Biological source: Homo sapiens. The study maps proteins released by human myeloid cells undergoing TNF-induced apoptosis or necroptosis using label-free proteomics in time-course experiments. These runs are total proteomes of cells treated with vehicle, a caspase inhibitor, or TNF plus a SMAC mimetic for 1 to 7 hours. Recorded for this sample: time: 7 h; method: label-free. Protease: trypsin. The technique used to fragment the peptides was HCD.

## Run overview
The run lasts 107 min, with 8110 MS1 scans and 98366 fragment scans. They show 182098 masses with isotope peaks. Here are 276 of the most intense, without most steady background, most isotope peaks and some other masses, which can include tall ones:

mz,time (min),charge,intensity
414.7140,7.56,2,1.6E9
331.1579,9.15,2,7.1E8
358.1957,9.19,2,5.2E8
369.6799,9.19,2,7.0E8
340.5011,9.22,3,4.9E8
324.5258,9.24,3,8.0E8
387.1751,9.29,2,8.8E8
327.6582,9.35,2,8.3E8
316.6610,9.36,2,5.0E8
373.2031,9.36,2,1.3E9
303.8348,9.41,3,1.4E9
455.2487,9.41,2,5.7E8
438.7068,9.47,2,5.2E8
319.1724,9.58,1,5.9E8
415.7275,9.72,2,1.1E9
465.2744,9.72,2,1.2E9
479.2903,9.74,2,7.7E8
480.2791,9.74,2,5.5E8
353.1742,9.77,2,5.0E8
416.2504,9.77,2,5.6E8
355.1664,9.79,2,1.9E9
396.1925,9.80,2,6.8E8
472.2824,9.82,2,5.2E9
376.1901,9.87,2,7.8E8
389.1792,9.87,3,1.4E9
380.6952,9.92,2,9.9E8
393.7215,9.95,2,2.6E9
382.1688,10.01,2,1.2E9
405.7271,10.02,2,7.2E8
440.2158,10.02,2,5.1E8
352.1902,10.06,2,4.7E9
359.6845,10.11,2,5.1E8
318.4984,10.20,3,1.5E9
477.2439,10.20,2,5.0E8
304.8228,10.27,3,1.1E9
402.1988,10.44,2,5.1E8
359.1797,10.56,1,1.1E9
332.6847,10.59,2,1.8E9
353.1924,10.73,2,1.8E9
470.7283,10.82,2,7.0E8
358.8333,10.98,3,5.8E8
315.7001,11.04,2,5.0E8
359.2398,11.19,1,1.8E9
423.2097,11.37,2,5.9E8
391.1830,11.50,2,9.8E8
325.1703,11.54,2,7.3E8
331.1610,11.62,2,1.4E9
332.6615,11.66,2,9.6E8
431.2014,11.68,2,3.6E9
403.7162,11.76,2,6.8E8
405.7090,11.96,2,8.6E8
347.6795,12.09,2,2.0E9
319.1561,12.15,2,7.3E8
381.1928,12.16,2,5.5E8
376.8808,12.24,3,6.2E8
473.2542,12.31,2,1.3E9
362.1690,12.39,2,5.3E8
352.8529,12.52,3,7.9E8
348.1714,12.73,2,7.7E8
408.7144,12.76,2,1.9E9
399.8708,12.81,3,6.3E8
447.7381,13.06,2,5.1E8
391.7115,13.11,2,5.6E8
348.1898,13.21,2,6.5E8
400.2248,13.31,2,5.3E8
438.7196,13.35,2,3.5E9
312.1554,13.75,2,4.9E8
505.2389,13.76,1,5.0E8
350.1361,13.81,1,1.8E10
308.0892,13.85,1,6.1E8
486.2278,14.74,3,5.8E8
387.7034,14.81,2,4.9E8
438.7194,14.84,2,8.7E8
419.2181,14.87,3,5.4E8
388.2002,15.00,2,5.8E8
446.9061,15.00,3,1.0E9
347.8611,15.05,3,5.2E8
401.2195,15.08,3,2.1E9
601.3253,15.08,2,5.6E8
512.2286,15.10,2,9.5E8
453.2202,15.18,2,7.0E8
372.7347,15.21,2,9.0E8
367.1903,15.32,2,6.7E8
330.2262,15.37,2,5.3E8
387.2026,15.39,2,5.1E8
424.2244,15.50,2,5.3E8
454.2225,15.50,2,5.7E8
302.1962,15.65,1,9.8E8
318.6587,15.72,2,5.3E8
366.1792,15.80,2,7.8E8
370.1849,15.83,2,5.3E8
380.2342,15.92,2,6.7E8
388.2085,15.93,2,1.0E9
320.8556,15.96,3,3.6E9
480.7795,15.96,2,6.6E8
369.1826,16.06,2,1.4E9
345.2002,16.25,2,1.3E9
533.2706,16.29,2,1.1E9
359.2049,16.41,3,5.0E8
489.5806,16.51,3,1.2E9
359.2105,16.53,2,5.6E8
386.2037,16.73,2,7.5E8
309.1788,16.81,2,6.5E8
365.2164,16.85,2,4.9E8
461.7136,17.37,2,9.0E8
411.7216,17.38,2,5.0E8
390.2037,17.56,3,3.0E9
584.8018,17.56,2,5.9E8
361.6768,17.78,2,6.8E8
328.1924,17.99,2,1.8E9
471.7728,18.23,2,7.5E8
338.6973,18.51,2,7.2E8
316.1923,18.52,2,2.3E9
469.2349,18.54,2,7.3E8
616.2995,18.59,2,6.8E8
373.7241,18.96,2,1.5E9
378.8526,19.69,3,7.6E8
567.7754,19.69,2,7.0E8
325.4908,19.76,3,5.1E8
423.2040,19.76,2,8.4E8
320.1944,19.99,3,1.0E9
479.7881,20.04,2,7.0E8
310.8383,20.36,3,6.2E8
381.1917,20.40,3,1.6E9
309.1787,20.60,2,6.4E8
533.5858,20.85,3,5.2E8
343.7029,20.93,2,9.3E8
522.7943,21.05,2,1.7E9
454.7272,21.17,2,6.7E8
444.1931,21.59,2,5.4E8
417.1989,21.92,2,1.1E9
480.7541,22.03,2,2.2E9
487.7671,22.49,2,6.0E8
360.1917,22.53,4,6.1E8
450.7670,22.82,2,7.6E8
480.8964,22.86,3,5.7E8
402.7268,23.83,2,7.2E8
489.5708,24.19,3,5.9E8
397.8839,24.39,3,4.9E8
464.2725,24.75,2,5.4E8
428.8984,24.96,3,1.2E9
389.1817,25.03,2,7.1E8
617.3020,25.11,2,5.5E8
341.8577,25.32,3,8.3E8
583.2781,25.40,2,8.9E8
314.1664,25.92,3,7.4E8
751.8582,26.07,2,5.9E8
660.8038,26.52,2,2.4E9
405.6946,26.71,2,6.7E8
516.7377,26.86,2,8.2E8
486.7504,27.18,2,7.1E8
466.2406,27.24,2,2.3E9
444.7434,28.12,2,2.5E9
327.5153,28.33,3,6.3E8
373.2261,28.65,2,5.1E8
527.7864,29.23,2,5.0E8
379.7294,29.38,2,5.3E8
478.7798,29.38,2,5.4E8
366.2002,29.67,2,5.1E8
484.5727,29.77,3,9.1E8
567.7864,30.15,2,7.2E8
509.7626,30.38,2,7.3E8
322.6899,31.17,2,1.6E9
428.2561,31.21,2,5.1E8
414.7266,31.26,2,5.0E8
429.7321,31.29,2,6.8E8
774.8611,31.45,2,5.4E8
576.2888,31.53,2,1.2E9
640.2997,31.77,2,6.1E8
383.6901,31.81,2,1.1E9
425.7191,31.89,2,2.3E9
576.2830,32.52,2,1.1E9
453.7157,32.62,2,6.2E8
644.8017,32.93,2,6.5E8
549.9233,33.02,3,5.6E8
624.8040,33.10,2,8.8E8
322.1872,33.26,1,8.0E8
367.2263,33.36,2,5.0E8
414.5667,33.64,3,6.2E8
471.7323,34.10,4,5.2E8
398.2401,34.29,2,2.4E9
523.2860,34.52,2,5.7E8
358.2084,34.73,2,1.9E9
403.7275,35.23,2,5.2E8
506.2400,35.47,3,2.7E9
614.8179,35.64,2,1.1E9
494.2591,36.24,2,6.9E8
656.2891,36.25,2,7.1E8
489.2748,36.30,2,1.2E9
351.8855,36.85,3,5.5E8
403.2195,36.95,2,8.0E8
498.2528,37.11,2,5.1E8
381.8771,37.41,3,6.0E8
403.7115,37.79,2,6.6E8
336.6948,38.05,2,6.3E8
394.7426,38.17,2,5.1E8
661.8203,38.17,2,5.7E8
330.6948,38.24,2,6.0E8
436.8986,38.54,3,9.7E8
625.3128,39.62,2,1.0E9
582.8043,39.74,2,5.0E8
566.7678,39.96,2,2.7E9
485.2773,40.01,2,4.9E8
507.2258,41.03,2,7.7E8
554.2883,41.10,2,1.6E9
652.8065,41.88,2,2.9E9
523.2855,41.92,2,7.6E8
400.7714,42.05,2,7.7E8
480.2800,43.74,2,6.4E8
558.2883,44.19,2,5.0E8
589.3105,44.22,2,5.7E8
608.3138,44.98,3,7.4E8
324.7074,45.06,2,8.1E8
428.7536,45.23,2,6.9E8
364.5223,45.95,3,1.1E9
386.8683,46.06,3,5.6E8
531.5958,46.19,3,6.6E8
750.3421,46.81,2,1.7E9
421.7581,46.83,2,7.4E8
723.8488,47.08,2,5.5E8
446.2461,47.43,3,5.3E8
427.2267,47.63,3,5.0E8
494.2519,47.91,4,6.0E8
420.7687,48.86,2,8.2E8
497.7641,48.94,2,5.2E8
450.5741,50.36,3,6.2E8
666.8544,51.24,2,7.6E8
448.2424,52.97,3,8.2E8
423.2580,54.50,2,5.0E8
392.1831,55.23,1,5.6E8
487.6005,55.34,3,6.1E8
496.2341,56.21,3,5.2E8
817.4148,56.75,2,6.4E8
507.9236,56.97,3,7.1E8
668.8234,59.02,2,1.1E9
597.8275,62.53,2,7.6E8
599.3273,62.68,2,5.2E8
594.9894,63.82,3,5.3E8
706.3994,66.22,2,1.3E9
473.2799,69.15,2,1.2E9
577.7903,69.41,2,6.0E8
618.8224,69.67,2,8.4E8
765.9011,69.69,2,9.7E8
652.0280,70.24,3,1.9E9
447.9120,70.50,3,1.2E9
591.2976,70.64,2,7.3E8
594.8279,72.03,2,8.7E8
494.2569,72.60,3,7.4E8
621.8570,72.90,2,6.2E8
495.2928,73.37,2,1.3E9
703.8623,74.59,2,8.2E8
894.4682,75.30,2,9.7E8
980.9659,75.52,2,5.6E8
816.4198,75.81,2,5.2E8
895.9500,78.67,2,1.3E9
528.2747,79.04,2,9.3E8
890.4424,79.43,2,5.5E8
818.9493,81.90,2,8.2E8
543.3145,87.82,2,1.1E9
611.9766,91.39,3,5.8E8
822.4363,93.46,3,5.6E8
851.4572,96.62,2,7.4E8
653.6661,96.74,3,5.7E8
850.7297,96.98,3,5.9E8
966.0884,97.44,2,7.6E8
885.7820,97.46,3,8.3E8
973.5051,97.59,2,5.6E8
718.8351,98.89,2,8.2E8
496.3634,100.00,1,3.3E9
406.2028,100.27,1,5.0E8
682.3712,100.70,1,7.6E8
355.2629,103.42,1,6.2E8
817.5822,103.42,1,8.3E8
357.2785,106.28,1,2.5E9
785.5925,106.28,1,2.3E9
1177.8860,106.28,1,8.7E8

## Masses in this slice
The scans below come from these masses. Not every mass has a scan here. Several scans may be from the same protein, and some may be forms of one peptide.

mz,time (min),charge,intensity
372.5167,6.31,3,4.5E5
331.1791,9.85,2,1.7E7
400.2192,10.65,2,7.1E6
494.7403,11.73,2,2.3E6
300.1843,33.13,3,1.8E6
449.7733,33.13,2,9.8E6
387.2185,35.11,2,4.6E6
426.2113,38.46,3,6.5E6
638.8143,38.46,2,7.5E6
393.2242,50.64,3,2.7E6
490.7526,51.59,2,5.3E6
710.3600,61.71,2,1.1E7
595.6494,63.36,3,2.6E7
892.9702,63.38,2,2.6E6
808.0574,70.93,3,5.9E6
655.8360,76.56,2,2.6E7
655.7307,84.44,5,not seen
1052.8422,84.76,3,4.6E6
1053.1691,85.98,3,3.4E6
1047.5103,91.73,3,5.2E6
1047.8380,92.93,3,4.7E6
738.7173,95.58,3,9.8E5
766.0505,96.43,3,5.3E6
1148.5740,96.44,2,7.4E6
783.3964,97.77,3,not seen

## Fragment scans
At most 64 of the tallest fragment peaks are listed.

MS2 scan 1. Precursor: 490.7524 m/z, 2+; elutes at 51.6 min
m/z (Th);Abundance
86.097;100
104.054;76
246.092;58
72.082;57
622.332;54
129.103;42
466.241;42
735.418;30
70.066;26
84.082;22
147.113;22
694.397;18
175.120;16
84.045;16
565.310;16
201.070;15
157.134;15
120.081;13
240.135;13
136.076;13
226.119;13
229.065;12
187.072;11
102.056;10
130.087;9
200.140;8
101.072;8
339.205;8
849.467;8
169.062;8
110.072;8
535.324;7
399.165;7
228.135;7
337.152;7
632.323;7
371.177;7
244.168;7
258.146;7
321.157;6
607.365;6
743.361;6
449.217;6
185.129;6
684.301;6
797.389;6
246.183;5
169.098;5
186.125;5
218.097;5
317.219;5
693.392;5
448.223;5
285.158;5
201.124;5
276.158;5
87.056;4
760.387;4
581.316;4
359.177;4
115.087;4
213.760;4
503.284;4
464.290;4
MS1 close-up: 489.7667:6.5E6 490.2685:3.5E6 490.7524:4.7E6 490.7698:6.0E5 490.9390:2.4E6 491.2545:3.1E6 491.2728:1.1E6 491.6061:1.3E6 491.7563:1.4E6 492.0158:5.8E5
Peak assignments: 175.120 (y1), 466.241 (y4), 565.310 (y5), 622.332 (y6), 735.418 (y7), 849.467 (y8), 246.092 (b2), 359.177 (b3), 321.157 (y2-NH3), 449.217 (y4-NH3), 229.065 (b2-NH3), 218.097 (a2), 200.140 (internal-NL-CO), 228.135 (internal-NL), 285.158 (internal-NLG), 72.082 (immonium V), 86.097 (immonium L/I), 87.056 (immonium N), 104.054 (immonium M), 136.076 (immonium Y)
Proposed peptide: MNLGVGAYR
Conf.: high, 99%
From: Aspartate aminotransferase, mitochondrial (GOT2, P00505)
Looks chimeric with: EGVSAAFAVK (2+, m/z 489.77): 147.113 (y1), 187.072 (b2), 246.183 (y2), 317.219 (y3), 464.290 (y4), 535.324 (y5), 693.392 (y7)

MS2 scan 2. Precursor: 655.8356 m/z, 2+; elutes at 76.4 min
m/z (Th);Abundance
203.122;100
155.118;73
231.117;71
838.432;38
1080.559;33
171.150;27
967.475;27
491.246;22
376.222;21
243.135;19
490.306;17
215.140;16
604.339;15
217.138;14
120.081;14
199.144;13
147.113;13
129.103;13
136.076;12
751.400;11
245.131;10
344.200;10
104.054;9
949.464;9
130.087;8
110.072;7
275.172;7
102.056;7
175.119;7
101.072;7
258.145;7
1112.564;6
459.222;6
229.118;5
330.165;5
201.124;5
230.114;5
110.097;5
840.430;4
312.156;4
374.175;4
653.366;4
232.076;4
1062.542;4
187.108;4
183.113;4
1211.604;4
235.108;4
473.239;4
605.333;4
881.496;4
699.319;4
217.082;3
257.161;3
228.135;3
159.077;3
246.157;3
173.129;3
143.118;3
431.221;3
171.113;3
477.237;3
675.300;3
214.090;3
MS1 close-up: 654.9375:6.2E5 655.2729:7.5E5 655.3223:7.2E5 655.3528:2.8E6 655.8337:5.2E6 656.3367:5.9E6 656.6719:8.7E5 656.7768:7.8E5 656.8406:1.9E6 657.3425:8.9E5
Peak assignments: 147.113 (y1), 275.172 (y2), 376.222 (y3), 491.246 (y4), 751.400 (y6), 838.432 (y7), 967.475 (y8), 1080.559 (y9), 1211.604 (y10), 231.117 (b2), 344.200 (b3), 129.103 (y1-H2O), 130.087 (y1-NH3), 257.161 (y2-H2O), 258.145 (y2-NH3), 473.239 (y4-H2O), 949.464 (y8-H2O), 1062.542 (y9-H2O), 203.122 (a2), 201.124 (internal-ID-CO), 215.140 (internal-LE-CO), 217.082 (internal-ES), 217.138 (internal-ML-CO), 229.118 (internal-ID), 230.114 (internal-TQ), 235.108 (internal-SF), 243.135 (internal-LE), 245.131 (internal-ML), 312.156 (internal-LES-H2O), 330.165 (internal-LES), 374.175 (internal-MLE), 477.237 (internal-LESF), 101.072 (immonium Q), 102.056 (immonium E), 104.054 (immonium M), 120.081 (immonium F)
Proposed peptide: VMLESFIDTQK
Conf.: high, 99%
From: DNA replication licensing factor MCM2 (MCM2, P49736)

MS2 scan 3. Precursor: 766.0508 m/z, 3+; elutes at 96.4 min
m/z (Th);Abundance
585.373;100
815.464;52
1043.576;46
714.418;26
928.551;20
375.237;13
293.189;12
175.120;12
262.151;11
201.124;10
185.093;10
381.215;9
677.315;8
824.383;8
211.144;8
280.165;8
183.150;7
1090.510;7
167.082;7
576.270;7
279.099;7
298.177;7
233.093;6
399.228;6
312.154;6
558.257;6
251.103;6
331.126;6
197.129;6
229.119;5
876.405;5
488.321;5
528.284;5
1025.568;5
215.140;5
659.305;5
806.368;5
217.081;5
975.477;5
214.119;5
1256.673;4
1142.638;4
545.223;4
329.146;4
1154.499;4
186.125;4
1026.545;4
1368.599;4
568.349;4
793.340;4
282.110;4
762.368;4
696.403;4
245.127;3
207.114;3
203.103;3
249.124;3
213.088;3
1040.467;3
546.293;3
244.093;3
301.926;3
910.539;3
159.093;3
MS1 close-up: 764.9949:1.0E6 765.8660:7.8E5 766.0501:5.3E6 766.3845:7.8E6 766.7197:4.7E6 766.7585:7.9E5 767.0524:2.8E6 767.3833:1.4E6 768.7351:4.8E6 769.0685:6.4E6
Peak assignments: 175.120 (y1), 262.151 (y2), 375.237 (y3), 488.321 (y4), 585.373 (y5), 293.189 (y5 2+), 714.418 (y6), 815.464 (y7), 928.551 (y8), 1043.576 (y9), 1142.638 (y10), 1256.673 (y11), 279.099 (b2), 576.270 (b5), 677.315 (b6), 824.383 (b7), 1040.467 (b9), 1154.499 (b10), 1368.599 (b12), 245.127 (y2-NH3), 568.349 (y5-NH3), 696.403 (y6-H2O), 399.228 (y7-H2O 2+), 910.539 (y8-H2O), 1025.568 (y9-H2O), 1026.545 (y9-NH3), 558.257 (b5-H2O), 659.305 (b6-H2O), 806.368 (b7-H2O), 251.103 (a2), 167.082 (internal-PS-H2O), 183.150 (internal-PI-CO), 185.093 (internal-PS), 186.125 (internal-NV-CO), 197.129 (internal-LT-H2O), 201.124 (internal-SL), 211.144 (internal-PI), 213.088 (internal-DP), 214.119 (internal-NV), 215.140 (internal-LT), 217.081 (internal-SE), 229.119 (internal-DL), 244.093 (internal-EN), 249.124 (internal-TF), 280.165 (internal-PSL-H2O), 298.177 (internal-PSL), 329.146 (internal-NVD), 331.126 (internal-SEN), 546.293 (internal-PSLTF)
Proposed peptide: YDPSLTFSENVDLTEPIISR
Conf.: high, 99%
From: DNA replication licensing factor MCM2 (MCM2, P49736)

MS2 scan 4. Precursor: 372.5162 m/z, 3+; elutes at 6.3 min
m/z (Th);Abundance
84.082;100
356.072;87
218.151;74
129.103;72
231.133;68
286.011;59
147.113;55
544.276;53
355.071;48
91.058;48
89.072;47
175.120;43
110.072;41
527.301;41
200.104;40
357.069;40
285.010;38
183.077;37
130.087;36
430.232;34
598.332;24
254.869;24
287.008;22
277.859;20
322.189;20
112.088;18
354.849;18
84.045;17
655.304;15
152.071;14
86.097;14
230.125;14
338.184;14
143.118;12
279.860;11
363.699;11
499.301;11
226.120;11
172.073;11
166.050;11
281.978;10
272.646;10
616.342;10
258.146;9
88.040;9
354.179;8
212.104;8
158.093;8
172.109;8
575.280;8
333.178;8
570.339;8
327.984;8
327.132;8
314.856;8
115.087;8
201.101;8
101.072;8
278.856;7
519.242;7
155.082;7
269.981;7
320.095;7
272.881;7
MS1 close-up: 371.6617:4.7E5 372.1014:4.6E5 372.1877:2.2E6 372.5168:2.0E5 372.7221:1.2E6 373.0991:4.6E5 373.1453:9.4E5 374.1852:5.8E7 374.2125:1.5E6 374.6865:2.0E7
Peak assignments: 175.120 (y1), 158.093 (y1-NH3), 84.045 (immonium E-H2O), 86.097 (immonium L/I), 110.072 (immonium H), 112.088 (immonium R-NH3)
Proposed peptide: HEIHHTGER
Conf.: low, 50%
Not ruled out: SSNEDSHIVK, very low, 5%; none of these, low, 45%
From: Transcriptional regulator Kaiso (ZBTB33, Q86T24), if the peptide is right

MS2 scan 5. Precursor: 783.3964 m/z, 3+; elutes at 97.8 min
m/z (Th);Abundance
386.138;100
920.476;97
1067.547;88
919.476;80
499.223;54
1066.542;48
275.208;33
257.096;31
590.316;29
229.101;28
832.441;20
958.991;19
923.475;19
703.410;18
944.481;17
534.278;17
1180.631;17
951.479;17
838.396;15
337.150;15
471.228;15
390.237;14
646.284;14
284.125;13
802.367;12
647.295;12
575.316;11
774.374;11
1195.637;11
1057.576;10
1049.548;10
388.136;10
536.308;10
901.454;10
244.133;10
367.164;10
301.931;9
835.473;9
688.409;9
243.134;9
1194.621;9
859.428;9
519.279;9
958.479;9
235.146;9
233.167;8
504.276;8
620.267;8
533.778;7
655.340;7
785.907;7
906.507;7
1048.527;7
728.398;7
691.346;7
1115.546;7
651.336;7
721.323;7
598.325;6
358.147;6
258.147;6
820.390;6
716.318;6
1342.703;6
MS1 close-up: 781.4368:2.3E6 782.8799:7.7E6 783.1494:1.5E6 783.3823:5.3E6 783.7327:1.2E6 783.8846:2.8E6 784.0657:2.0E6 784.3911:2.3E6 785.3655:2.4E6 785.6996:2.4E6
Peak assignments: 504.276 (y4), 575.316 (y5), 688.409 (y6), 835.473 (y7), 906.507 (y8), 244.133 (y4-NH3 2+)
Proposed peptide: NSAQIANLVSEDEAAFLASLER
Conf.: low, 60%
Not ruled out: none of these, low, 40%
From: Alanine--tRNA ligase, mitochondrial (AARS2, Q5JTZ9), if the peptide is right

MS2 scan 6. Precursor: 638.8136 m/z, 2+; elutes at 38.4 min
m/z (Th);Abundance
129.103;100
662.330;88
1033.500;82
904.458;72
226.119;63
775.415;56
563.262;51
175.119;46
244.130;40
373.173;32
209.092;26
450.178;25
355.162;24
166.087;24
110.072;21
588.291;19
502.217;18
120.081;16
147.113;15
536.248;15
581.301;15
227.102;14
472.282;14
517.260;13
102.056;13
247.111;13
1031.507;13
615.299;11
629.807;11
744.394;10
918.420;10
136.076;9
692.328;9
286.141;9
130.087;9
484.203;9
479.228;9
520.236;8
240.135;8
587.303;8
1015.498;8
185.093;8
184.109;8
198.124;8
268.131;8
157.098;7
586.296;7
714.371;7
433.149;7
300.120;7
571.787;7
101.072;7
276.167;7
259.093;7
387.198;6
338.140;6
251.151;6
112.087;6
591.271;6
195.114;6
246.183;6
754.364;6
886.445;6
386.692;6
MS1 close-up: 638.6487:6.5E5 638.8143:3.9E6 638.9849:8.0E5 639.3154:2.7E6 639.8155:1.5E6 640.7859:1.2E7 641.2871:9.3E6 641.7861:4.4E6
Peak assignments: 175.119 (y1), 450.178 (y3), 563.262 (y4), 662.330 (y5), 775.415 (y6), 904.458 (y7), 1033.500 (y8), 581.301 (y9 2+), 244.130 (b2), 373.173 (b3), 502.217 (b4), 615.299 (b5), 714.371 (b6), 433.149 (y3-NH3), 886.445 (y7-H2O), 1015.498 (y8-H2O), 226.119 (b2-H2O), 227.102 (b2-NH3), 355.162 (b3-H2O), 484.203 (b4-H2O), 587.303 (a5), 629.807 (precursor-H2O 2+), 259.093 (internal-EE), 102.056 (immonium E), 112.087 (immonium R-NH3)
Proposed peptide: DKEEIVIC[+57.0215]DR
Conf.: high, 99%
From: Ubiquilin-4 (UBQLN4, Q9NRR5)

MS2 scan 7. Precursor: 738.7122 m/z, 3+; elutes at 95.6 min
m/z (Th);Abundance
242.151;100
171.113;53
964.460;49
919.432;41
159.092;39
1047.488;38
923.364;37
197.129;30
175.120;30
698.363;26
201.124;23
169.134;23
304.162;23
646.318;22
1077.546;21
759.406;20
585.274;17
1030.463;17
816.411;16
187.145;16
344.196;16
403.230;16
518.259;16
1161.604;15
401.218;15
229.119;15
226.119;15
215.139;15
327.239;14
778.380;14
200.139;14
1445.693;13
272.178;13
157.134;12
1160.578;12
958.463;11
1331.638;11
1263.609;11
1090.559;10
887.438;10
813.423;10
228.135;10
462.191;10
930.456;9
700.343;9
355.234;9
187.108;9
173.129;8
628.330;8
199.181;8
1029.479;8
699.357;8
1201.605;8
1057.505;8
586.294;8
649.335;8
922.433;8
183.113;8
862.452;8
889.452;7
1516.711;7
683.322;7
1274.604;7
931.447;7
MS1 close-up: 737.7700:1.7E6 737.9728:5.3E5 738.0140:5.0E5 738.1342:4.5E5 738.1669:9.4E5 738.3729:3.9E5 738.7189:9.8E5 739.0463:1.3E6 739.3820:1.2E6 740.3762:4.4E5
Peak assignments: 175.120 (y1), 304.162 (y2), 403.230 (y3), 518.259 (y4), 646.318 (y5), 759.406 (y6), 919.432 (y7), 1047.488 (y8), 1160.578 (y9), 1274.604 (y10), 1331.638 (y11), 1445.693 (y12), 1516.711 (y13), 930.456 (y16 2+), 171.113 (b2), 242.151 (b3), 355.234 (b4), 1029.479 (y8-H2O), 1030.463 (y8-NH3), 327.239 (a4), 169.134 (internal-PV-CO), 197.129 (internal-PV), 200.139 (internal-NI-CO), 201.124 (internal-VE-CO), 228.135 (internal-NI), 229.119 (internal-VE), 344.196 (internal-PVF)
Proposed peptide: AVAIPVFANGNIQC[+57.0215]LQDVER
Conf.: fairly high, 90%
From: tRNA-dihydrouridine(16/17) synthase [NAD(P)(+)]-like (DUS1L, Q6P1R4)

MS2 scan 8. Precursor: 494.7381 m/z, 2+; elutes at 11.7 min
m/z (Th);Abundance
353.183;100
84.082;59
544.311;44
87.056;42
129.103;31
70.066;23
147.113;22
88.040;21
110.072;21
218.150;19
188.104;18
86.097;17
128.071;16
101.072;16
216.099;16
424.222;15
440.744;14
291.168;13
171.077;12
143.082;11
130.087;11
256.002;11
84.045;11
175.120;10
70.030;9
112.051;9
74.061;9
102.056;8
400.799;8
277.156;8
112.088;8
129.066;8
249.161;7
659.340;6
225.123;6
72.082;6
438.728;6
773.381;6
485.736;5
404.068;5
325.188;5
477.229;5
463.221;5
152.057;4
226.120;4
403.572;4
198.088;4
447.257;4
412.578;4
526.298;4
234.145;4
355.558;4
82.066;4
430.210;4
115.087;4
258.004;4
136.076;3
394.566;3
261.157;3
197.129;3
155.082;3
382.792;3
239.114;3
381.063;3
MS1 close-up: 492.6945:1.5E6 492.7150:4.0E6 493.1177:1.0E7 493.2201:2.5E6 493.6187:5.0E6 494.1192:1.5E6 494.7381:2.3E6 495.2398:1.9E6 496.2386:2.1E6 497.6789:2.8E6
Peak assignments: 147.113 (y1), 234.145 (y2), 291.168 (y3), 447.257 (y5), 544.311 (y6), 659.340 (y7), 773.381 (y8), 216.099 (b2), 129.103 (y1-H2O), 130.087 (y1-NH3), 526.298 (y6-H2O), 198.088 (b2-H2O), 87.056 (a1), 188.104 (a2), 485.736 (precursor-H2O 2+), 70.066 (immonium P), 72.082 (immonium V), 74.061 (immonium T), 84.082 (immonium K-NH3), 88.040 (immonium D)
Proposed peptide: NTNDPGVGSK
Conf.: high, 99%
From: Transcriptional regulator Kaiso (ZBTB33, Q86T24)

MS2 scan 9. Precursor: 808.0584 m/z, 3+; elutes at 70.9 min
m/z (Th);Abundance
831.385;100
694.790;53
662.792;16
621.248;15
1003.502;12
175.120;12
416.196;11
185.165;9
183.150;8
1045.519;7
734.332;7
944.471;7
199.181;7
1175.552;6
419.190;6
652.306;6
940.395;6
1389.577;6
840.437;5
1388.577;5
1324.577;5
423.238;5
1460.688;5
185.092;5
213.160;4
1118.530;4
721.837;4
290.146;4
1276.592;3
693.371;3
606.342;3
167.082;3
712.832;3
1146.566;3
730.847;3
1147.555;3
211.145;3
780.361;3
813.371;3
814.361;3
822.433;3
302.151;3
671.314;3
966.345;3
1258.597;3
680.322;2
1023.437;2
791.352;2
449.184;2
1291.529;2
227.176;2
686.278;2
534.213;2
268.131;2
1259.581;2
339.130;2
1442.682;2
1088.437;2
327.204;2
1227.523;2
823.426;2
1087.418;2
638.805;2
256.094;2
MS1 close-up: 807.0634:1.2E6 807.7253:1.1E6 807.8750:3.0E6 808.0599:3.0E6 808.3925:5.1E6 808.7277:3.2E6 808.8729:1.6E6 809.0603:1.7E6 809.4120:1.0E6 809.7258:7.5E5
Peak assignments: none made
Proposed peptide: no confident match
Seems to contain ions of: VINAAHSFYNGTTTLPISDEDR (3+, m/z 807.73): 175.120 (y1), 213.160 (b2), 290.146 (y2), 327.204 (b3), 419.190 (y3), 534.213 (y4), 621.248 (y5), 693.371 (b7), 734.332 (y6), 831.385 (y7), 840.437 (b8), 944.471 (y8), 1003.502 (b9), 1045.519 (y9), 1146.566 (y10)

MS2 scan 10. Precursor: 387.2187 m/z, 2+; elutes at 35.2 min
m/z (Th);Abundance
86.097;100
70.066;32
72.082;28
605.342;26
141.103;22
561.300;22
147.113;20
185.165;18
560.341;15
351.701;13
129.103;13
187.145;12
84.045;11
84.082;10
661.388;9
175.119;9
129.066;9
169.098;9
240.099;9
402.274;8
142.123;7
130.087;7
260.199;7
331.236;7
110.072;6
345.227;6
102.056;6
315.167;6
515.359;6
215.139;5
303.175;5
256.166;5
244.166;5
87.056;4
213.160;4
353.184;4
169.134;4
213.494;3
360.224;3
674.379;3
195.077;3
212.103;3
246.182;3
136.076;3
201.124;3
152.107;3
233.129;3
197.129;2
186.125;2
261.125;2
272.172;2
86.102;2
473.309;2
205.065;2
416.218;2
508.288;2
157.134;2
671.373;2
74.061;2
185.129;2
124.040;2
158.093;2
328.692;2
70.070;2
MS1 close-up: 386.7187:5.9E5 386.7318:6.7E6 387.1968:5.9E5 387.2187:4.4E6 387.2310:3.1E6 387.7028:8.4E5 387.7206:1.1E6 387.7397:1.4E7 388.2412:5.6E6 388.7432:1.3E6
Peak assignments: 175.119 (y1), 345.227 (y3), 508.288 (y4), 605.342 (y5), 303.175 (y5 2+), 351.701 (y6 2+), 169.098 (b2), 158.093 (y1-NH3), 141.103 (a2), 233.129 (internal-PY-CO), 261.125 (internal-PY), 70.066 (immonium P), 86.097 (immonium L/I), 136.076 (immonium Y)
Proposed peptide: APPYLGR
Conf.: medium, 75%
Not ruled out: none of these, very low, 25%
From: Alanine--tRNA ligase, mitochondrial (AARS2, Q5JTZ9), if the peptide is right

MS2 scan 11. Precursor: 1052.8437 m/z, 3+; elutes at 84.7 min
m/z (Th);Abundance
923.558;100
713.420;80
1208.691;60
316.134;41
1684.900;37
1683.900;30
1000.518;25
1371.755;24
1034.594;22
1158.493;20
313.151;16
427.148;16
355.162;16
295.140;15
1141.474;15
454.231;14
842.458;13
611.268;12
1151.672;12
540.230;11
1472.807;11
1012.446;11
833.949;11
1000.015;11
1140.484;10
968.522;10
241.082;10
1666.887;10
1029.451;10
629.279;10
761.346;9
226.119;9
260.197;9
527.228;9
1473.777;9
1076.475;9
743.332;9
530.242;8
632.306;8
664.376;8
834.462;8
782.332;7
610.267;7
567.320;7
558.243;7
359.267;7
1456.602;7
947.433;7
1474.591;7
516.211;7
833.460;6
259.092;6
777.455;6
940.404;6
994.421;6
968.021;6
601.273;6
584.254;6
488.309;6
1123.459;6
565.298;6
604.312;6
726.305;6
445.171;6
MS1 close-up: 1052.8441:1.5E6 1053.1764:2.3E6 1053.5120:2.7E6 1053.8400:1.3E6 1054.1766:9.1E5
Peak assignments: 260.197 (y2), 359.267 (y3), 488.309 (y4), 713.420 (y6), 923.558 (y8), 1151.672 (y10), 1208.691 (y11), 1371.755 (y12), 1472.807 (y13), 1683.900 (y15), 842.458 (y15 2+), 1000.015 (y18 2+), 259.092 (b2), 558.243 (b5), 629.279 (b6), 1029.451 (b11), 1158.493 (b12), 1034.594 (y9-H2O), 1666.887 (y15-NH3), 968.021 (y18-CH4SO 2+), 241.082 (b2-H2O), 427.148 (b4-H2O), 540.230 (b5-H2O), 611.268 (b6-H2O), 782.332 (b8-H2O), 940.404 (b10-H2O), 1140.484 (b12-H2O), 1141.474 (b12-NH3), 1456.602 (b15-NH3), 226.119 (internal-PQ), 295.140 (internal-PNT-H2O), 313.151 (internal-PNT), 316.134 (internal-PAM[+15.9949]), 355.162 (internal-PQE), 454.231 (internal-PQEV), 527.228 (internal-PAM[+15.9949]PN), 565.298 (internal-PLPQE), 567.320 (internal-PQEVL), 632.306 (internal-PNTYGV), 968.522 (y18-CH4SO 2+ isotope), 1684.900 (y15 isotope)
Proposed peptide: EEEGLANGSAAEPAM[+15.9949]PNTYGVEPLPQEVLK
Conf.: high, 99%
From: DNA replication licensing factor MCM2 (MCM2, P49736)

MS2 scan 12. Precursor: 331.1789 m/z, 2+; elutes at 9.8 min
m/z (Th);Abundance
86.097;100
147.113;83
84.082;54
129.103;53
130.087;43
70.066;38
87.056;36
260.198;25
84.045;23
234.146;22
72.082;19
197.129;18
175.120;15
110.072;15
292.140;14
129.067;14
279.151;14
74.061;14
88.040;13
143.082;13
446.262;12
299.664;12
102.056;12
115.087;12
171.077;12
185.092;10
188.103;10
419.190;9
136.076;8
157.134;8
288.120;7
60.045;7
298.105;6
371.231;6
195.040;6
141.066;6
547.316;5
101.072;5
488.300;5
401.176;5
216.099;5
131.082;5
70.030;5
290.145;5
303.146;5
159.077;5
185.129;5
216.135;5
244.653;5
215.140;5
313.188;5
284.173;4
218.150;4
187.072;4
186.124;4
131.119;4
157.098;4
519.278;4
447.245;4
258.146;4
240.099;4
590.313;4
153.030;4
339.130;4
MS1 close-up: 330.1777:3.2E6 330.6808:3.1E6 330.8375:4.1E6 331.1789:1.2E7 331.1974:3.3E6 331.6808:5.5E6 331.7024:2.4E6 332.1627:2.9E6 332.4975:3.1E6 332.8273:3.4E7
Peak assignments: 147.113 (y1), 260.198 (y2), 446.262 (y4), 590.313 (y6), 159.077 (b2), 216.099 (b3), 129.103 (y1-H2O), 130.087 (y1-NH3), 371.231 (y3-H2O), 141.066 (b2-H2O), 131.082 (a2), 188.103 (a3), 60.045 (immonium S), 84.045 (immonium E-H2O), 84.082 (immonium K-NH3), 86.097 (immonium L/I), 102.056 (immonium E)
Proposed peptide: ASGGEIK
Conf.: fairly high, 95%
From: LIM domain and actin-binding protein 1 (LIMA1, Q9UHB6)

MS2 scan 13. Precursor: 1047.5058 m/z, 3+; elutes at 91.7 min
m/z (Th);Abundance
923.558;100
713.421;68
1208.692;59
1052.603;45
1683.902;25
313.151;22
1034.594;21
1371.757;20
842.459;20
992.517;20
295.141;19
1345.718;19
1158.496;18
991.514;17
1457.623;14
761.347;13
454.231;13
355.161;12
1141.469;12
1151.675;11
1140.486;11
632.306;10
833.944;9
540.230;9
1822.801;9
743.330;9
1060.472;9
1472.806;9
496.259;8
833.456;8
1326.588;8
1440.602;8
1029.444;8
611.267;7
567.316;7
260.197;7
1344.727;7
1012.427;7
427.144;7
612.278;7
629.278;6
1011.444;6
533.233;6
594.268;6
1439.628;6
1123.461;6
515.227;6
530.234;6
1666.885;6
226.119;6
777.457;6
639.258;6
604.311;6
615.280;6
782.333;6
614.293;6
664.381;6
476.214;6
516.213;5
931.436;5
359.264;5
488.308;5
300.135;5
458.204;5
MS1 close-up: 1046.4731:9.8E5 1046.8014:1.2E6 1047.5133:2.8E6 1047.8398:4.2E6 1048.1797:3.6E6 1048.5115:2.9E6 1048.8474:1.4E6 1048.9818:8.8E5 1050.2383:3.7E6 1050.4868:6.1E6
Against scan 11, the neutral mass is about 16.01 Da lighter. Recurring here: that scan's y6, y8, y10, y11, y12, y13, y15 and y15 2+.
Peak assignments: 260.197 (y2), 359.264 (y3), 488.308 (y4), 713.421 (y6), 923.558 (y8), 1052.603 (y9), 1151.675 (y10), 1208.692 (y11), 1371.757 (y12), 1472.806 (y13), 1683.902 (y15), 842.459 (y15 2+), 629.278 (b6), 743.330 (b7), 1029.444 (b11), 1158.496 (b12), 1326.588 (b14), 1457.623 (b15), 1034.594 (y9-H2O), 1666.885 (y15-NH3), 833.456 (y15-H2O 2+), 833.944 (y15-NH3 2+), 427.144 (b4-H2O), 540.230 (b5-H2O), 611.267 (b6-H2O), 782.333 (b8-H2O), 1011.444 (b11-H2O), 1012.427 (b11-NH3), 1140.486 (b12-H2O), 1141.469 (b12-NH3), 1439.628 (b15-H2O), 1440.602 (b15-NH3), 226.119 (internal-PQ), 295.141 (internal-PNT-H2O), 313.151 (internal-PNT), 355.161 (internal-PQE), 454.231 (internal-PQEV), 476.214 (internal-PNTY), 533.233 (internal-PNTYG), 567.316 (internal-PQEVL), 612.278 (internal-PAMPNT), 632.306 (internal-PNTYGV)
Proposed peptide: EEEGLANGSAAEPAMPNTYGVEPLPQEVLK
Conf.: high, 99%
From: DNA replication licensing factor MCM2 (MCM2, P49736)

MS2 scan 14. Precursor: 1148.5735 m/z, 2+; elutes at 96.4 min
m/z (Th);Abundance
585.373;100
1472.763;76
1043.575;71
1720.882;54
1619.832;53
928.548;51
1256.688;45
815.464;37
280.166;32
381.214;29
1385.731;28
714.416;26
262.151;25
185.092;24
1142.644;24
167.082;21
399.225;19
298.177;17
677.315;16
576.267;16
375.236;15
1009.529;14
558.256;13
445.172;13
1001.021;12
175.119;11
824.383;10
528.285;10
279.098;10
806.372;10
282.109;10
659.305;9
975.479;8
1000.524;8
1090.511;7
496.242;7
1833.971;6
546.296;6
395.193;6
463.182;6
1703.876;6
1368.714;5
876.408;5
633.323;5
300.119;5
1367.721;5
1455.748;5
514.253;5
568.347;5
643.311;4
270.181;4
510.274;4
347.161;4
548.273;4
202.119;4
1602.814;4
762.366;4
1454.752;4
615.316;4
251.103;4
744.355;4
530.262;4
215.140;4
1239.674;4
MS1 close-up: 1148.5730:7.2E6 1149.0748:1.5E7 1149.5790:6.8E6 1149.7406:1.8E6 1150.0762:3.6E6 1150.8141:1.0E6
Same neutral mass as scan 3, at another charge and at about the same time. Recurring here: scan 3's y3, y5, y6, y7, y8, y9, y10 and y11.
Peak assignments: 175.119 (y1), 262.151 (y2), 375.236 (y3), 585.373 (y5), 714.416 (y6), 815.464 (y7), 928.548 (y8), 1043.575 (y9), 1142.644 (y10), 1256.688 (y11), 1385.731 (y12), 1472.763 (y13), 1619.832 (y14), 1720.882 (y15), 1833.971 (y16), 1009.529 (y18 2+), 279.098 (b2), 463.182 (b4), 576.267 (b5), 677.315 (b6), 824.383 (b7), 568.347 (y5-NH3), 1367.721 (y12-H2O), 1368.714 (y12-NH3), 1454.752 (y13-H2O), 1602.814 (y14-NH3), 1000.524 (y18-H2O 2+), 1001.021 (y18-NH3 2+), 445.172 (b4-H2O), 558.256 (b5-H2O), 659.305 (b6-H2O), 806.372 (b7-H2O), 251.103 (a2), 548.273 (a5), 167.082 (internal-PS-H2O), 185.092 (internal-PS), 215.140 (internal-LT), 280.166 (internal-PSL-H2O), 282.109 (internal-DPS-H2O), 298.177 (internal-PSL), 300.119 (internal-DPS), 399.225 (internal-PSLT), 546.296 (internal-PSLTF), 633.323 (internal-PSLTFS), 1455.748 (y13-H2O isotope)
Proposed peptide: YDPSLTFSENVDLTEPIISR
Conf.: high, 99%
From: DNA replication licensing factor MCM2 (MCM2, P49736)

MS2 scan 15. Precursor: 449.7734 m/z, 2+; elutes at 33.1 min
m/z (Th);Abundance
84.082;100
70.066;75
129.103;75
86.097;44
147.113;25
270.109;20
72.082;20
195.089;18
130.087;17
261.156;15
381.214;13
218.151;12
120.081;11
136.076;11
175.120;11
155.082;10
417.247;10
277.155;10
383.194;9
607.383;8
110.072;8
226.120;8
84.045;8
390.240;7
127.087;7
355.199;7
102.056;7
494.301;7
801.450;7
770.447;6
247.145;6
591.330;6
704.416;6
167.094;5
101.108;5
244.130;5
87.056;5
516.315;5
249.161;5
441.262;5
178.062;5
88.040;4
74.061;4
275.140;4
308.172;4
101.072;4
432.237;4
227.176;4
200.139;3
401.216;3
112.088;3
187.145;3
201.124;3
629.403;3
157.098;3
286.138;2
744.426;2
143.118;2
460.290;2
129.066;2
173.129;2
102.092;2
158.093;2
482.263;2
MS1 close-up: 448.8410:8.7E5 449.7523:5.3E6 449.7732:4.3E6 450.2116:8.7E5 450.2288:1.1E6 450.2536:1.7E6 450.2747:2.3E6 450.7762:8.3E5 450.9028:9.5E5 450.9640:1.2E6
Peak assignments: 147.113 (y1), 218.151 (y2), 381.214 (y3), 494.301 (y4), 607.383 (y5), 770.447 (y6), 129.103 (y1-H2O), 130.087 (y1-NH3), 200.139 (y2-H2O), 201.124 (y2-NH3), 275.140 (b2-NH3), 101.108 (a1), 441.262 (precursor-NH3 2+), 390.240 (internal-YII), 84.082 (immonium K-NH3), 86.097 (immonium L/I), 136.076 (immonium Y)
Proposed peptide: KYIIYAK
Conf.: high, 99%
From: DNA replication licensing factor MCM2 (MCM2, P49736)

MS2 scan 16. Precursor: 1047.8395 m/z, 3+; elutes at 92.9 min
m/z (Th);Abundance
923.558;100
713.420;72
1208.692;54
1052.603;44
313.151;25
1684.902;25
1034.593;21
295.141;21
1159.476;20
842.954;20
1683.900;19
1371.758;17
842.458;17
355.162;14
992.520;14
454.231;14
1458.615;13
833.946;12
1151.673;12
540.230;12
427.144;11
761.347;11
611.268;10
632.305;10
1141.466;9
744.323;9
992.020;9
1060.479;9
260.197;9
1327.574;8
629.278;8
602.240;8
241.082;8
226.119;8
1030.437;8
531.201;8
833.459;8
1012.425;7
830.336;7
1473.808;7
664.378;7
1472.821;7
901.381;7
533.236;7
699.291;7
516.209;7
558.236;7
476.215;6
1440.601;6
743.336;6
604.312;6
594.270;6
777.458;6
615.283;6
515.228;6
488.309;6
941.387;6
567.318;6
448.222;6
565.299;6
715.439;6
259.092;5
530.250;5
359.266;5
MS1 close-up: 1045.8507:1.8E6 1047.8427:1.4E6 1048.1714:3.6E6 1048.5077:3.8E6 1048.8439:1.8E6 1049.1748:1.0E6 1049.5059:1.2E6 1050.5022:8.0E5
Compared with scan 13, the neutral mass is about 1.00 Da heavier. Shared peaks include that scan's y6, y8, y9, y10, y11, y12, y15 and y15 2+. Shifted by that mass: scan 13's b11 to 1030.437, b12 to 1159.476, b14 to 1327.574, b15 to 1458.615.
Peak assignments: 260.197 (y2), 359.266 (y3), 488.309 (y4), 713.420 (y6), 923.558 (y8), 1052.603 (y9), 1151.673 (y10), 1208.692 (y11), 1371.758 (y12), 1683.900 (y15), 842.458 (y15 2+), 992.020 (y18 2+), 259.092 (b2), 558.236 (b5), 629.278 (b6), 1030.437 (b11), 1159.476 (b12), 1327.574 (b14), 1458.615 (b15), 1034.593 (y9-H2O), 833.946 (y15-NH3 2+), 241.082 (b2-H2O), 427.144 (b4-H2O), 540.230 (b5-H2O), 611.268 (b6-H2O), 941.387 (b10-H2O), 1012.425 (b11-H2O), 1141.466 (b12-H2O), 1440.601 (b15-H2O), 530.250 (a5), 226.119 (internal-PQ), 295.141 (internal-PNT-H2O), 313.151 (internal-PNT), 355.162 (internal-PQE), 454.231 (internal-PQEV), 476.215 (internal-PNTY), 533.236 (internal-PNTYG), 565.299 (internal-PLPQE), 567.318 (internal-PQEVL), 632.305 (internal-PNTYGV), 842.954 (y15 2+ isotope), 992.520 (y18 2+ isotope), 1684.902 (y15 isotope)
Proposed peptide: EEEGLAN[+0.9840]GSAAEPAMPNTYGVEPLPQEVLK
Conf.: fairly high, 85%
Not ruled out: none of these, very low, 15%
From: DNA replication licensing factor MCM2 (MCM2, P49736)

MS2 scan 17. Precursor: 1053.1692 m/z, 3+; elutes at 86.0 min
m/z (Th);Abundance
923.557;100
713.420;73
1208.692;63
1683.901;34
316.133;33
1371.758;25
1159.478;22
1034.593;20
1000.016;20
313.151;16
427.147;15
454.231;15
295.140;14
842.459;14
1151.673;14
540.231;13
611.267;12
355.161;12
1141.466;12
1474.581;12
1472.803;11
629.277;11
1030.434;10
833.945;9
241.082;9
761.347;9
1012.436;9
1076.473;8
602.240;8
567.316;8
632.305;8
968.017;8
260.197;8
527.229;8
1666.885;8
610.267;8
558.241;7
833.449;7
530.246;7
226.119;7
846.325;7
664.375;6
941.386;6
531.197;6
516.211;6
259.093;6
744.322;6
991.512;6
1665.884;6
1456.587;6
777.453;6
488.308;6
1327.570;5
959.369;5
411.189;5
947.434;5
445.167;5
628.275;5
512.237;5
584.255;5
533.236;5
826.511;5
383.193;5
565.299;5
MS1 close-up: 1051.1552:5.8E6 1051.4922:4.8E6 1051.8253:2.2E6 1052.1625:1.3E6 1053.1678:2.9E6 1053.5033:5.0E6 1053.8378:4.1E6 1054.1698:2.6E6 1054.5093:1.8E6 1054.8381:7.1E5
Compared with scan 11, the neutral mass is about 0.98 Da heavier. Shared peaks include scan 11's y8, y10, y11, y12, y13, y15, y15 2+ and y18 2+. Moved by the same mass: scan 11's b11 to 1030.434, b12 to 1159.478.
Peak assignments: 260.197 (y2), 488.308 (y4), 713.420 (y6), 826.511 (y7), 923.557 (y8), 1151.673 (y10), 1208.692 (y11), 1371.758 (y12), 1472.803 (y13), 1683.901 (y15), 842.459 (y15 2+), 1000.016 (y18 2+), 259.093 (b2), 558.241 (b5), 629.277 (b6), 1030.434 (b11), 1159.478 (b12), 1327.570 (b14), 1034.593 (y9-H2O), 1665.884 (y15-H2O), 1666.885 (y15-NH3), 833.449 (y15-H2O 2+), 833.945 (y15-NH3 2+), 968.017 (y18-CH4SO 2+), 991.512 (y18-NH3 2+), 241.082 (b2-H2O), 427.147 (b4-H2O), 540.231 (b5-H2O), 611.267 (b6-H2O), 941.386 (b10-H2O), 1141.466 (b12-H2O), 1456.587 (b15-H2O), 530.246 (a5), 226.119 (internal-PQ), 295.140 (internal-PNT-H2O), 313.151 (internal-PNT), 316.133 (internal-PAM[+15.9949]), 355.161 (internal-PQE), 383.193 (internal-GVEP), 454.231 (internal-PQEV), 527.229 (internal-PAM[+15.9949]PN), 533.236 (internal-PNTYG), 565.299 (internal-PLPQE), 567.316 (internal-PQEVL), 628.275 (internal-PAM[+15.9949]PNT), 632.305 (internal-PNTYGV)
Proposed peptide: EEEGLAN[+0.9840]GSAAEPAM[+15.9949]PNTYGVEPLPQEVLK
Conf.: fairly high, 90%
From: DNA replication licensing factor MCM2 (MCM2, P49736)

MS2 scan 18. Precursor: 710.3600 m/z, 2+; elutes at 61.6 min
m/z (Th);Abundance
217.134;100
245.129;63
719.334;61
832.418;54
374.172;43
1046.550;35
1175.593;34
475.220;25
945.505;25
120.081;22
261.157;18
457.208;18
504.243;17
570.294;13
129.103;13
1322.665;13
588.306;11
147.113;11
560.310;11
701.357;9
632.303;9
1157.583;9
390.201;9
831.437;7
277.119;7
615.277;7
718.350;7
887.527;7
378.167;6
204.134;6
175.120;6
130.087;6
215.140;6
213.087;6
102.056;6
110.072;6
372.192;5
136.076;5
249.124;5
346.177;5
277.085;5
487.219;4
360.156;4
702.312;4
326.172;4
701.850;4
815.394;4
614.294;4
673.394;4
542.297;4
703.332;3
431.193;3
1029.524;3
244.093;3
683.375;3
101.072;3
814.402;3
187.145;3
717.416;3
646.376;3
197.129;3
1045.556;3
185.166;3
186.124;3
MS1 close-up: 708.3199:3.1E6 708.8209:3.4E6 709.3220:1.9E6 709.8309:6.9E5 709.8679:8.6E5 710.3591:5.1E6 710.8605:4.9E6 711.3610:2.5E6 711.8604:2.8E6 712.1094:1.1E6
Peak assignments: none made
Proposed peptide: no reliable match

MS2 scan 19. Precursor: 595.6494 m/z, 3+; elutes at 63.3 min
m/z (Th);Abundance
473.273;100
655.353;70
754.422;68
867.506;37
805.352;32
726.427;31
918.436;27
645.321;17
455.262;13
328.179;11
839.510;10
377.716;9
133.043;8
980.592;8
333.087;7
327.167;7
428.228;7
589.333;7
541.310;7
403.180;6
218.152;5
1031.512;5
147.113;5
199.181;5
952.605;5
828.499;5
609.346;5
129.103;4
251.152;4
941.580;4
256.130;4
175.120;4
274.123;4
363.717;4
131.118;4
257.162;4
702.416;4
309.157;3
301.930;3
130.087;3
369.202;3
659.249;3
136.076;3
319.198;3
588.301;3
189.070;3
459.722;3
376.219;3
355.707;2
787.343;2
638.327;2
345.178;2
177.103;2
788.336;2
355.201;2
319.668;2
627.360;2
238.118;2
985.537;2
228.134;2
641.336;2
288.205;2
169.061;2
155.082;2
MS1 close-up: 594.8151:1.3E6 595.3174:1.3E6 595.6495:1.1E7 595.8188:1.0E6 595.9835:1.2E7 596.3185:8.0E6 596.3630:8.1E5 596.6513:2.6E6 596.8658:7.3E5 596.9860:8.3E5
Peak assignments: 147.113 (y1), 218.152 (y2), 319.198 (y3), 376.219 (y4), 473.273 (y5), 588.301 (y6), 645.321 (y7), 805.352 (y8), 403.180 (y8 2+), 918.436 (y9), 459.722 (y9 2+), 1031.512 (y10), 428.228 (b4), 541.310 (b5), 655.353 (b6), 328.179 (b6 2+), 754.422 (b7), 377.716 (b7 2+), 867.506 (b8), 980.592 (b9), 129.103 (y1-H2O), 130.087 (y1-NH3), 455.262 (y5-H2O), 228.134 (y5-H2O 2+), 787.343 (y8-H2O), 638.327 (b6-NH3), 319.668 (b6-NH3 2+), 369.202 (b7-NH3 2+), 627.360 (a6), 726.427 (a7), 839.510 (a8), 155.082 (internal-PG), 238.118 (internal-PGT-H2O), 256.130 (internal-PGT), 274.123 (internal-LC[+57.0215]), 327.167 (internal-PGTA), 333.087 (internal-C[+57.0215]GD), 133.043 (immonium C(cam))
Proposed peptide: VRGDINVLLC[+57.0215]GDPGTAK
Conf.: high, 99%
From: DNA replication licensing factor MCM2 (MCM2, P49736)

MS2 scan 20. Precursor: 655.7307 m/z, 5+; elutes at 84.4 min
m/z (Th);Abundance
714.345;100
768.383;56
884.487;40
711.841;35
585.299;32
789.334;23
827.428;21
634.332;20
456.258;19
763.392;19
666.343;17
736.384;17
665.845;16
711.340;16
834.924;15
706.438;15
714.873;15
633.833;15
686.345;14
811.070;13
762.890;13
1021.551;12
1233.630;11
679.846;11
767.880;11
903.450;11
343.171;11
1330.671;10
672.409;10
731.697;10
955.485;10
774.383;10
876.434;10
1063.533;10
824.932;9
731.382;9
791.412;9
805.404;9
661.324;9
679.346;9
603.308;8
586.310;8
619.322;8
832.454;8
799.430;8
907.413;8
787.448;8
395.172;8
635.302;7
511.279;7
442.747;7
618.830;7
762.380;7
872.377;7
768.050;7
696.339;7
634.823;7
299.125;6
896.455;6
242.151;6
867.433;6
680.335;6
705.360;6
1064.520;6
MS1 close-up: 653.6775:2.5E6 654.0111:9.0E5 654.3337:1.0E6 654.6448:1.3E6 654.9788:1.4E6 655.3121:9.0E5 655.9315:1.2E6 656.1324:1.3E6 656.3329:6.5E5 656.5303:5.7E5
Peak assignments: 672.409 (y6), 884.487 (y8), 442.747 (y8 2+), 1021.551 (y9), 511.279 (y9 2+), 1233.630 (y11), 1330.671 (y12), 665.845 (y12 2+), 762.890 (y14 2+), 791.412 (y15 2+), 834.924 (y16 2+), 903.450 (y17 2+), 731.382 (y20 3+), 343.171 (b3), 456.258 (b4), 585.299 (b5), 714.345 (b6), 827.428 (b7), 955.485 (b8), 705.360 (y13-H2O 2+), 696.339 (b6-H2O), 867.433 (b15-NH3 2+), 686.345 (a6), 799.430 (a7), 242.151 (internal-LQ), 666.343 (y12 2+ isotope), 763.392 (y14 2+ isotope)
Proposed peptide: RGEIEELQQC[+57.0215]LLHSGPPPPDHPDAAEILR
Conf.: high, 99%
From: CAP-Gly domain-containing linker protein 2 (CLIP2, Q9UDT6)

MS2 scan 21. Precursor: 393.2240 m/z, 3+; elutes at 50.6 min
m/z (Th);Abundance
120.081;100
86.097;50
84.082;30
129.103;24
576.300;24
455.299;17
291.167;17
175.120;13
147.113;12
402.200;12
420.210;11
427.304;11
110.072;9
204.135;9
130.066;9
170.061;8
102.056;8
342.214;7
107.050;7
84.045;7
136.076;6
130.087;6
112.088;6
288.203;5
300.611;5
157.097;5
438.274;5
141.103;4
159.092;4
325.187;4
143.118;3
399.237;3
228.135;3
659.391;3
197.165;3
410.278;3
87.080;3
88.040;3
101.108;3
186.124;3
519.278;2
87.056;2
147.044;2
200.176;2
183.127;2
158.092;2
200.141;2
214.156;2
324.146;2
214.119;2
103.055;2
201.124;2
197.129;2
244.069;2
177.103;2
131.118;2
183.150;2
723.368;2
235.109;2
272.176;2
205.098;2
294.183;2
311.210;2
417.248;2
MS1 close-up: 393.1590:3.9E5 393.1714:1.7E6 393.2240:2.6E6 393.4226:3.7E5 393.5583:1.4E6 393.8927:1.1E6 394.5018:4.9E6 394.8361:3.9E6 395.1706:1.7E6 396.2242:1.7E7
Peak assignments: 147.113 (y1), 204.135 (y2), 291.167 (y3), 420.210 (y4), 519.278 (y5), 576.300 (y6), 723.368 (y7), 342.214 (b3), 455.299 (b4), 659.391 (b6), 129.103 (y1-H2O), 130.087 (y1-NH3), 186.124 (y2-H2O), 402.200 (y4-H2O), 325.187 (b3-NH3), 438.274 (b4-NH3), 101.108 (a1), 200.176 (a2), 427.304 (a4), 157.097 (internal-GV), 177.103 (internal-FG-CO), 200.141 (internal-NI-CO), 205.098 (internal-FG), 214.119 (internal-VN), 228.135 (internal-NI), 417.248 (internal-IFGV), 84.045 (immonium E-H2O), 84.082 (immonium K-NH3), 86.097 (immonium L/I), 87.056 (immonium N), 102.056 (immonium E), 120.081 (immonium F)
Proposed peptide: KVNIFGVESGK
Conf.: high, 99%
From: Superkiller complex protein 8 (SKIC8, Q9GZS3)

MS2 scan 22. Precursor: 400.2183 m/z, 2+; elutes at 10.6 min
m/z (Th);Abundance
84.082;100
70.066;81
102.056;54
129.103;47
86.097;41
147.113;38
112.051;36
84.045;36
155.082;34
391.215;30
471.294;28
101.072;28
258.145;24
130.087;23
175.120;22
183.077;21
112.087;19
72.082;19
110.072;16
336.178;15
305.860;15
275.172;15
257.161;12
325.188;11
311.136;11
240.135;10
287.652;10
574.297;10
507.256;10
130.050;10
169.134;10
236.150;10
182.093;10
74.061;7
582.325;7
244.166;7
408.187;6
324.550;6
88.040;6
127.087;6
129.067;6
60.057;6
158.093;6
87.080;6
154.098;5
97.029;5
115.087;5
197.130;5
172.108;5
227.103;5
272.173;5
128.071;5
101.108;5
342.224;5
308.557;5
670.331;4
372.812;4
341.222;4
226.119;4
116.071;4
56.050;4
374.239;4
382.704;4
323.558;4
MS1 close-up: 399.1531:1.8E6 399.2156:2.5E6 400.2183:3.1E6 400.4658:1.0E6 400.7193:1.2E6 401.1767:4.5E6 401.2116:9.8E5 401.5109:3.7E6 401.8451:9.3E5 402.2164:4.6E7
Peak assignments: 147.113 (y1), 275.172 (y2), 374.239 (y3), 471.294 (y4), 236.150 (y4 2+), 129.103 (y1-H2O), 130.087 (y1-NH3), 257.161 (y2-H2O), 258.145 (y2-NH3), 582.325 (y5-H2O), 182.093 (b2-H2O), 183.077 (b2-NH3), 311.136 (b3-H2O), 408.187 (b4-H2O), 507.256 (b5-H2O), 101.072 (a1), 172.108 (a2), 391.215 (precursor-H2O 2+), 325.188 (internal-PVQ), 70.066 (immonium P), 72.082 (immonium V), 84.045 (immonium E-H2O), 84.082 (immonium K-NH3), 101.108 (immonium K), 102.056 (immonium E)
Proposed peptide: QAEPVQK
Conf.: high, 99%
From: Alanine--tRNA ligase, mitochondrial (AARS2, Q5JTZ9)

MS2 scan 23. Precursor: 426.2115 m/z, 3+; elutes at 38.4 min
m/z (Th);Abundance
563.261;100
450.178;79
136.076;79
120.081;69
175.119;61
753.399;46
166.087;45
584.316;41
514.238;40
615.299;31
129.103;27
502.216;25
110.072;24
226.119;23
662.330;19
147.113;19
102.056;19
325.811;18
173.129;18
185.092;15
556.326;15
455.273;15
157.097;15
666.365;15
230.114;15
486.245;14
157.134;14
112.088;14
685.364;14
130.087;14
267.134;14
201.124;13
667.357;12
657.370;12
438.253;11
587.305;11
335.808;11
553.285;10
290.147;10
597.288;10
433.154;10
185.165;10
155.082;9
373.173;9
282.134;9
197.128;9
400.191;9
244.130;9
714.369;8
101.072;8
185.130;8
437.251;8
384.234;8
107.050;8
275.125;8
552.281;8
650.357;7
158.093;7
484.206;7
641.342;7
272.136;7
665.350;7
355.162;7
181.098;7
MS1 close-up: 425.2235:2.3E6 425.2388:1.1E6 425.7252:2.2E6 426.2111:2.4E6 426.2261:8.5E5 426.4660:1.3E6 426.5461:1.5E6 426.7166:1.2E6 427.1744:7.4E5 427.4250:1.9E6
Same neutral mass as scan 6, in a different charge state and at about the same time. The peaks in common include that scan's b3, b4, b5, b6, y1, y3, y4 and y5.
Peak assignments: 175.119 (y1), 290.147 (y2), 450.178 (y3), 563.261 (y4), 282.134 (y4 2+), 662.330 (y5), 244.130 (b2), 373.173 (b3), 502.216 (b4), 615.299 (b5), 714.369 (b6), 158.093 (y1-NH3), 272.136 (y2-H2O), 433.154 (y3-NH3), 226.119 (b2-H2O), 355.162 (b3-H2O), 484.206 (b4-H2O), 597.288 (b5-H2O), 587.305 (a5), 102.056 (immonium E), 112.088 (immonium R-NH3)
Proposed peptide: DKEEIVIC[+57.0215]DR
Conf.: high, 99%
From: Ubiquilin-4 (UBQLN4, Q9NRR5)

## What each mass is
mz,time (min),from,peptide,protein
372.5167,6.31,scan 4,HEIHHTGER (uncertain),"ZBTB33, if the peptide is right"
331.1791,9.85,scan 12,ASGGEIK,LIMA1
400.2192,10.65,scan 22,QAEPVQK,AARS2
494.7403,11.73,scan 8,NTNDPGVGSK,ZBTB33
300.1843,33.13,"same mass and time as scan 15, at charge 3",KYIIYAK,MCM2
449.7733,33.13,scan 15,KYIIYAK,MCM2
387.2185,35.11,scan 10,APPYLGR (uncertain),"AARS2, if the peptide is right"
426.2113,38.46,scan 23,DKEEIVIC[+57.0215]DR,UBQLN4
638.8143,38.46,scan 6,DKEEIVIC[+57.0215]DR,UBQLN4
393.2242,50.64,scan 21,KVNIFGVESGK,SKIC8
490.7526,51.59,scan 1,MNLGVGAYR,GOT2
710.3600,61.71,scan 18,unknown,-
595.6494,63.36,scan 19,VRGDINVLLC[+57.0215]GDPGTAK,MCM2
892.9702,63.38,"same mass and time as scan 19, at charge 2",VRGDINVLLC[+57.0215]GDPGTAK,MCM2
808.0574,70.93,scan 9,unknown,-
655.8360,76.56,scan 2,VMLESFIDTQK,MCM2
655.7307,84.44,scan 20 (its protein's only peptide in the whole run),RGEIEELQQC[+57.0215]LLHSGPPPPDHPDAAEILR,CLIP2 (rests on one peptide)
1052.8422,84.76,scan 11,EEEGLANGSAAEPAM[+15.9949]PNTYGVEPLPQEVLK,MCM2
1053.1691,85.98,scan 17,EEEGLAN[+0.9840]GSAAEPAM[+15.9949]PNTYGVEPLPQEVLK,MCM2
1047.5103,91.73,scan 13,EEEGLANGSAAEPAMPNTYGVEPLPQEVLK,MCM2
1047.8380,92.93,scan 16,EEEGLAN[+0.9840]GSAAEPAMPNTYGVEPLPQEVLK,MCM2
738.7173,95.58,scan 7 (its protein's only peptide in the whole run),AVAIPVFANGNIQC[+57.0215]LQDVER,DUS1L (rests on one peptide)
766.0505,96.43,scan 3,YDPSLTFSENVDLTEPIISR,MCM2
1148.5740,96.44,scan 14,YDPSLTFSENVDLTEPIISR,MCM2
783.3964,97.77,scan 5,NSAQIANLVSEDEAAFLASLER (uncertain),"AARS2, if the peptide is right"

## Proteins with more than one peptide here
- Scans 2, 3, 11, 13, 14, 15, 16, 17 and 19: 5 peptides of DNA replication licensing factor MCM2 (MCM2, P49736). These scans cover residues 513-529, 637-656, 692-728 and 797-807 of its 904 residues.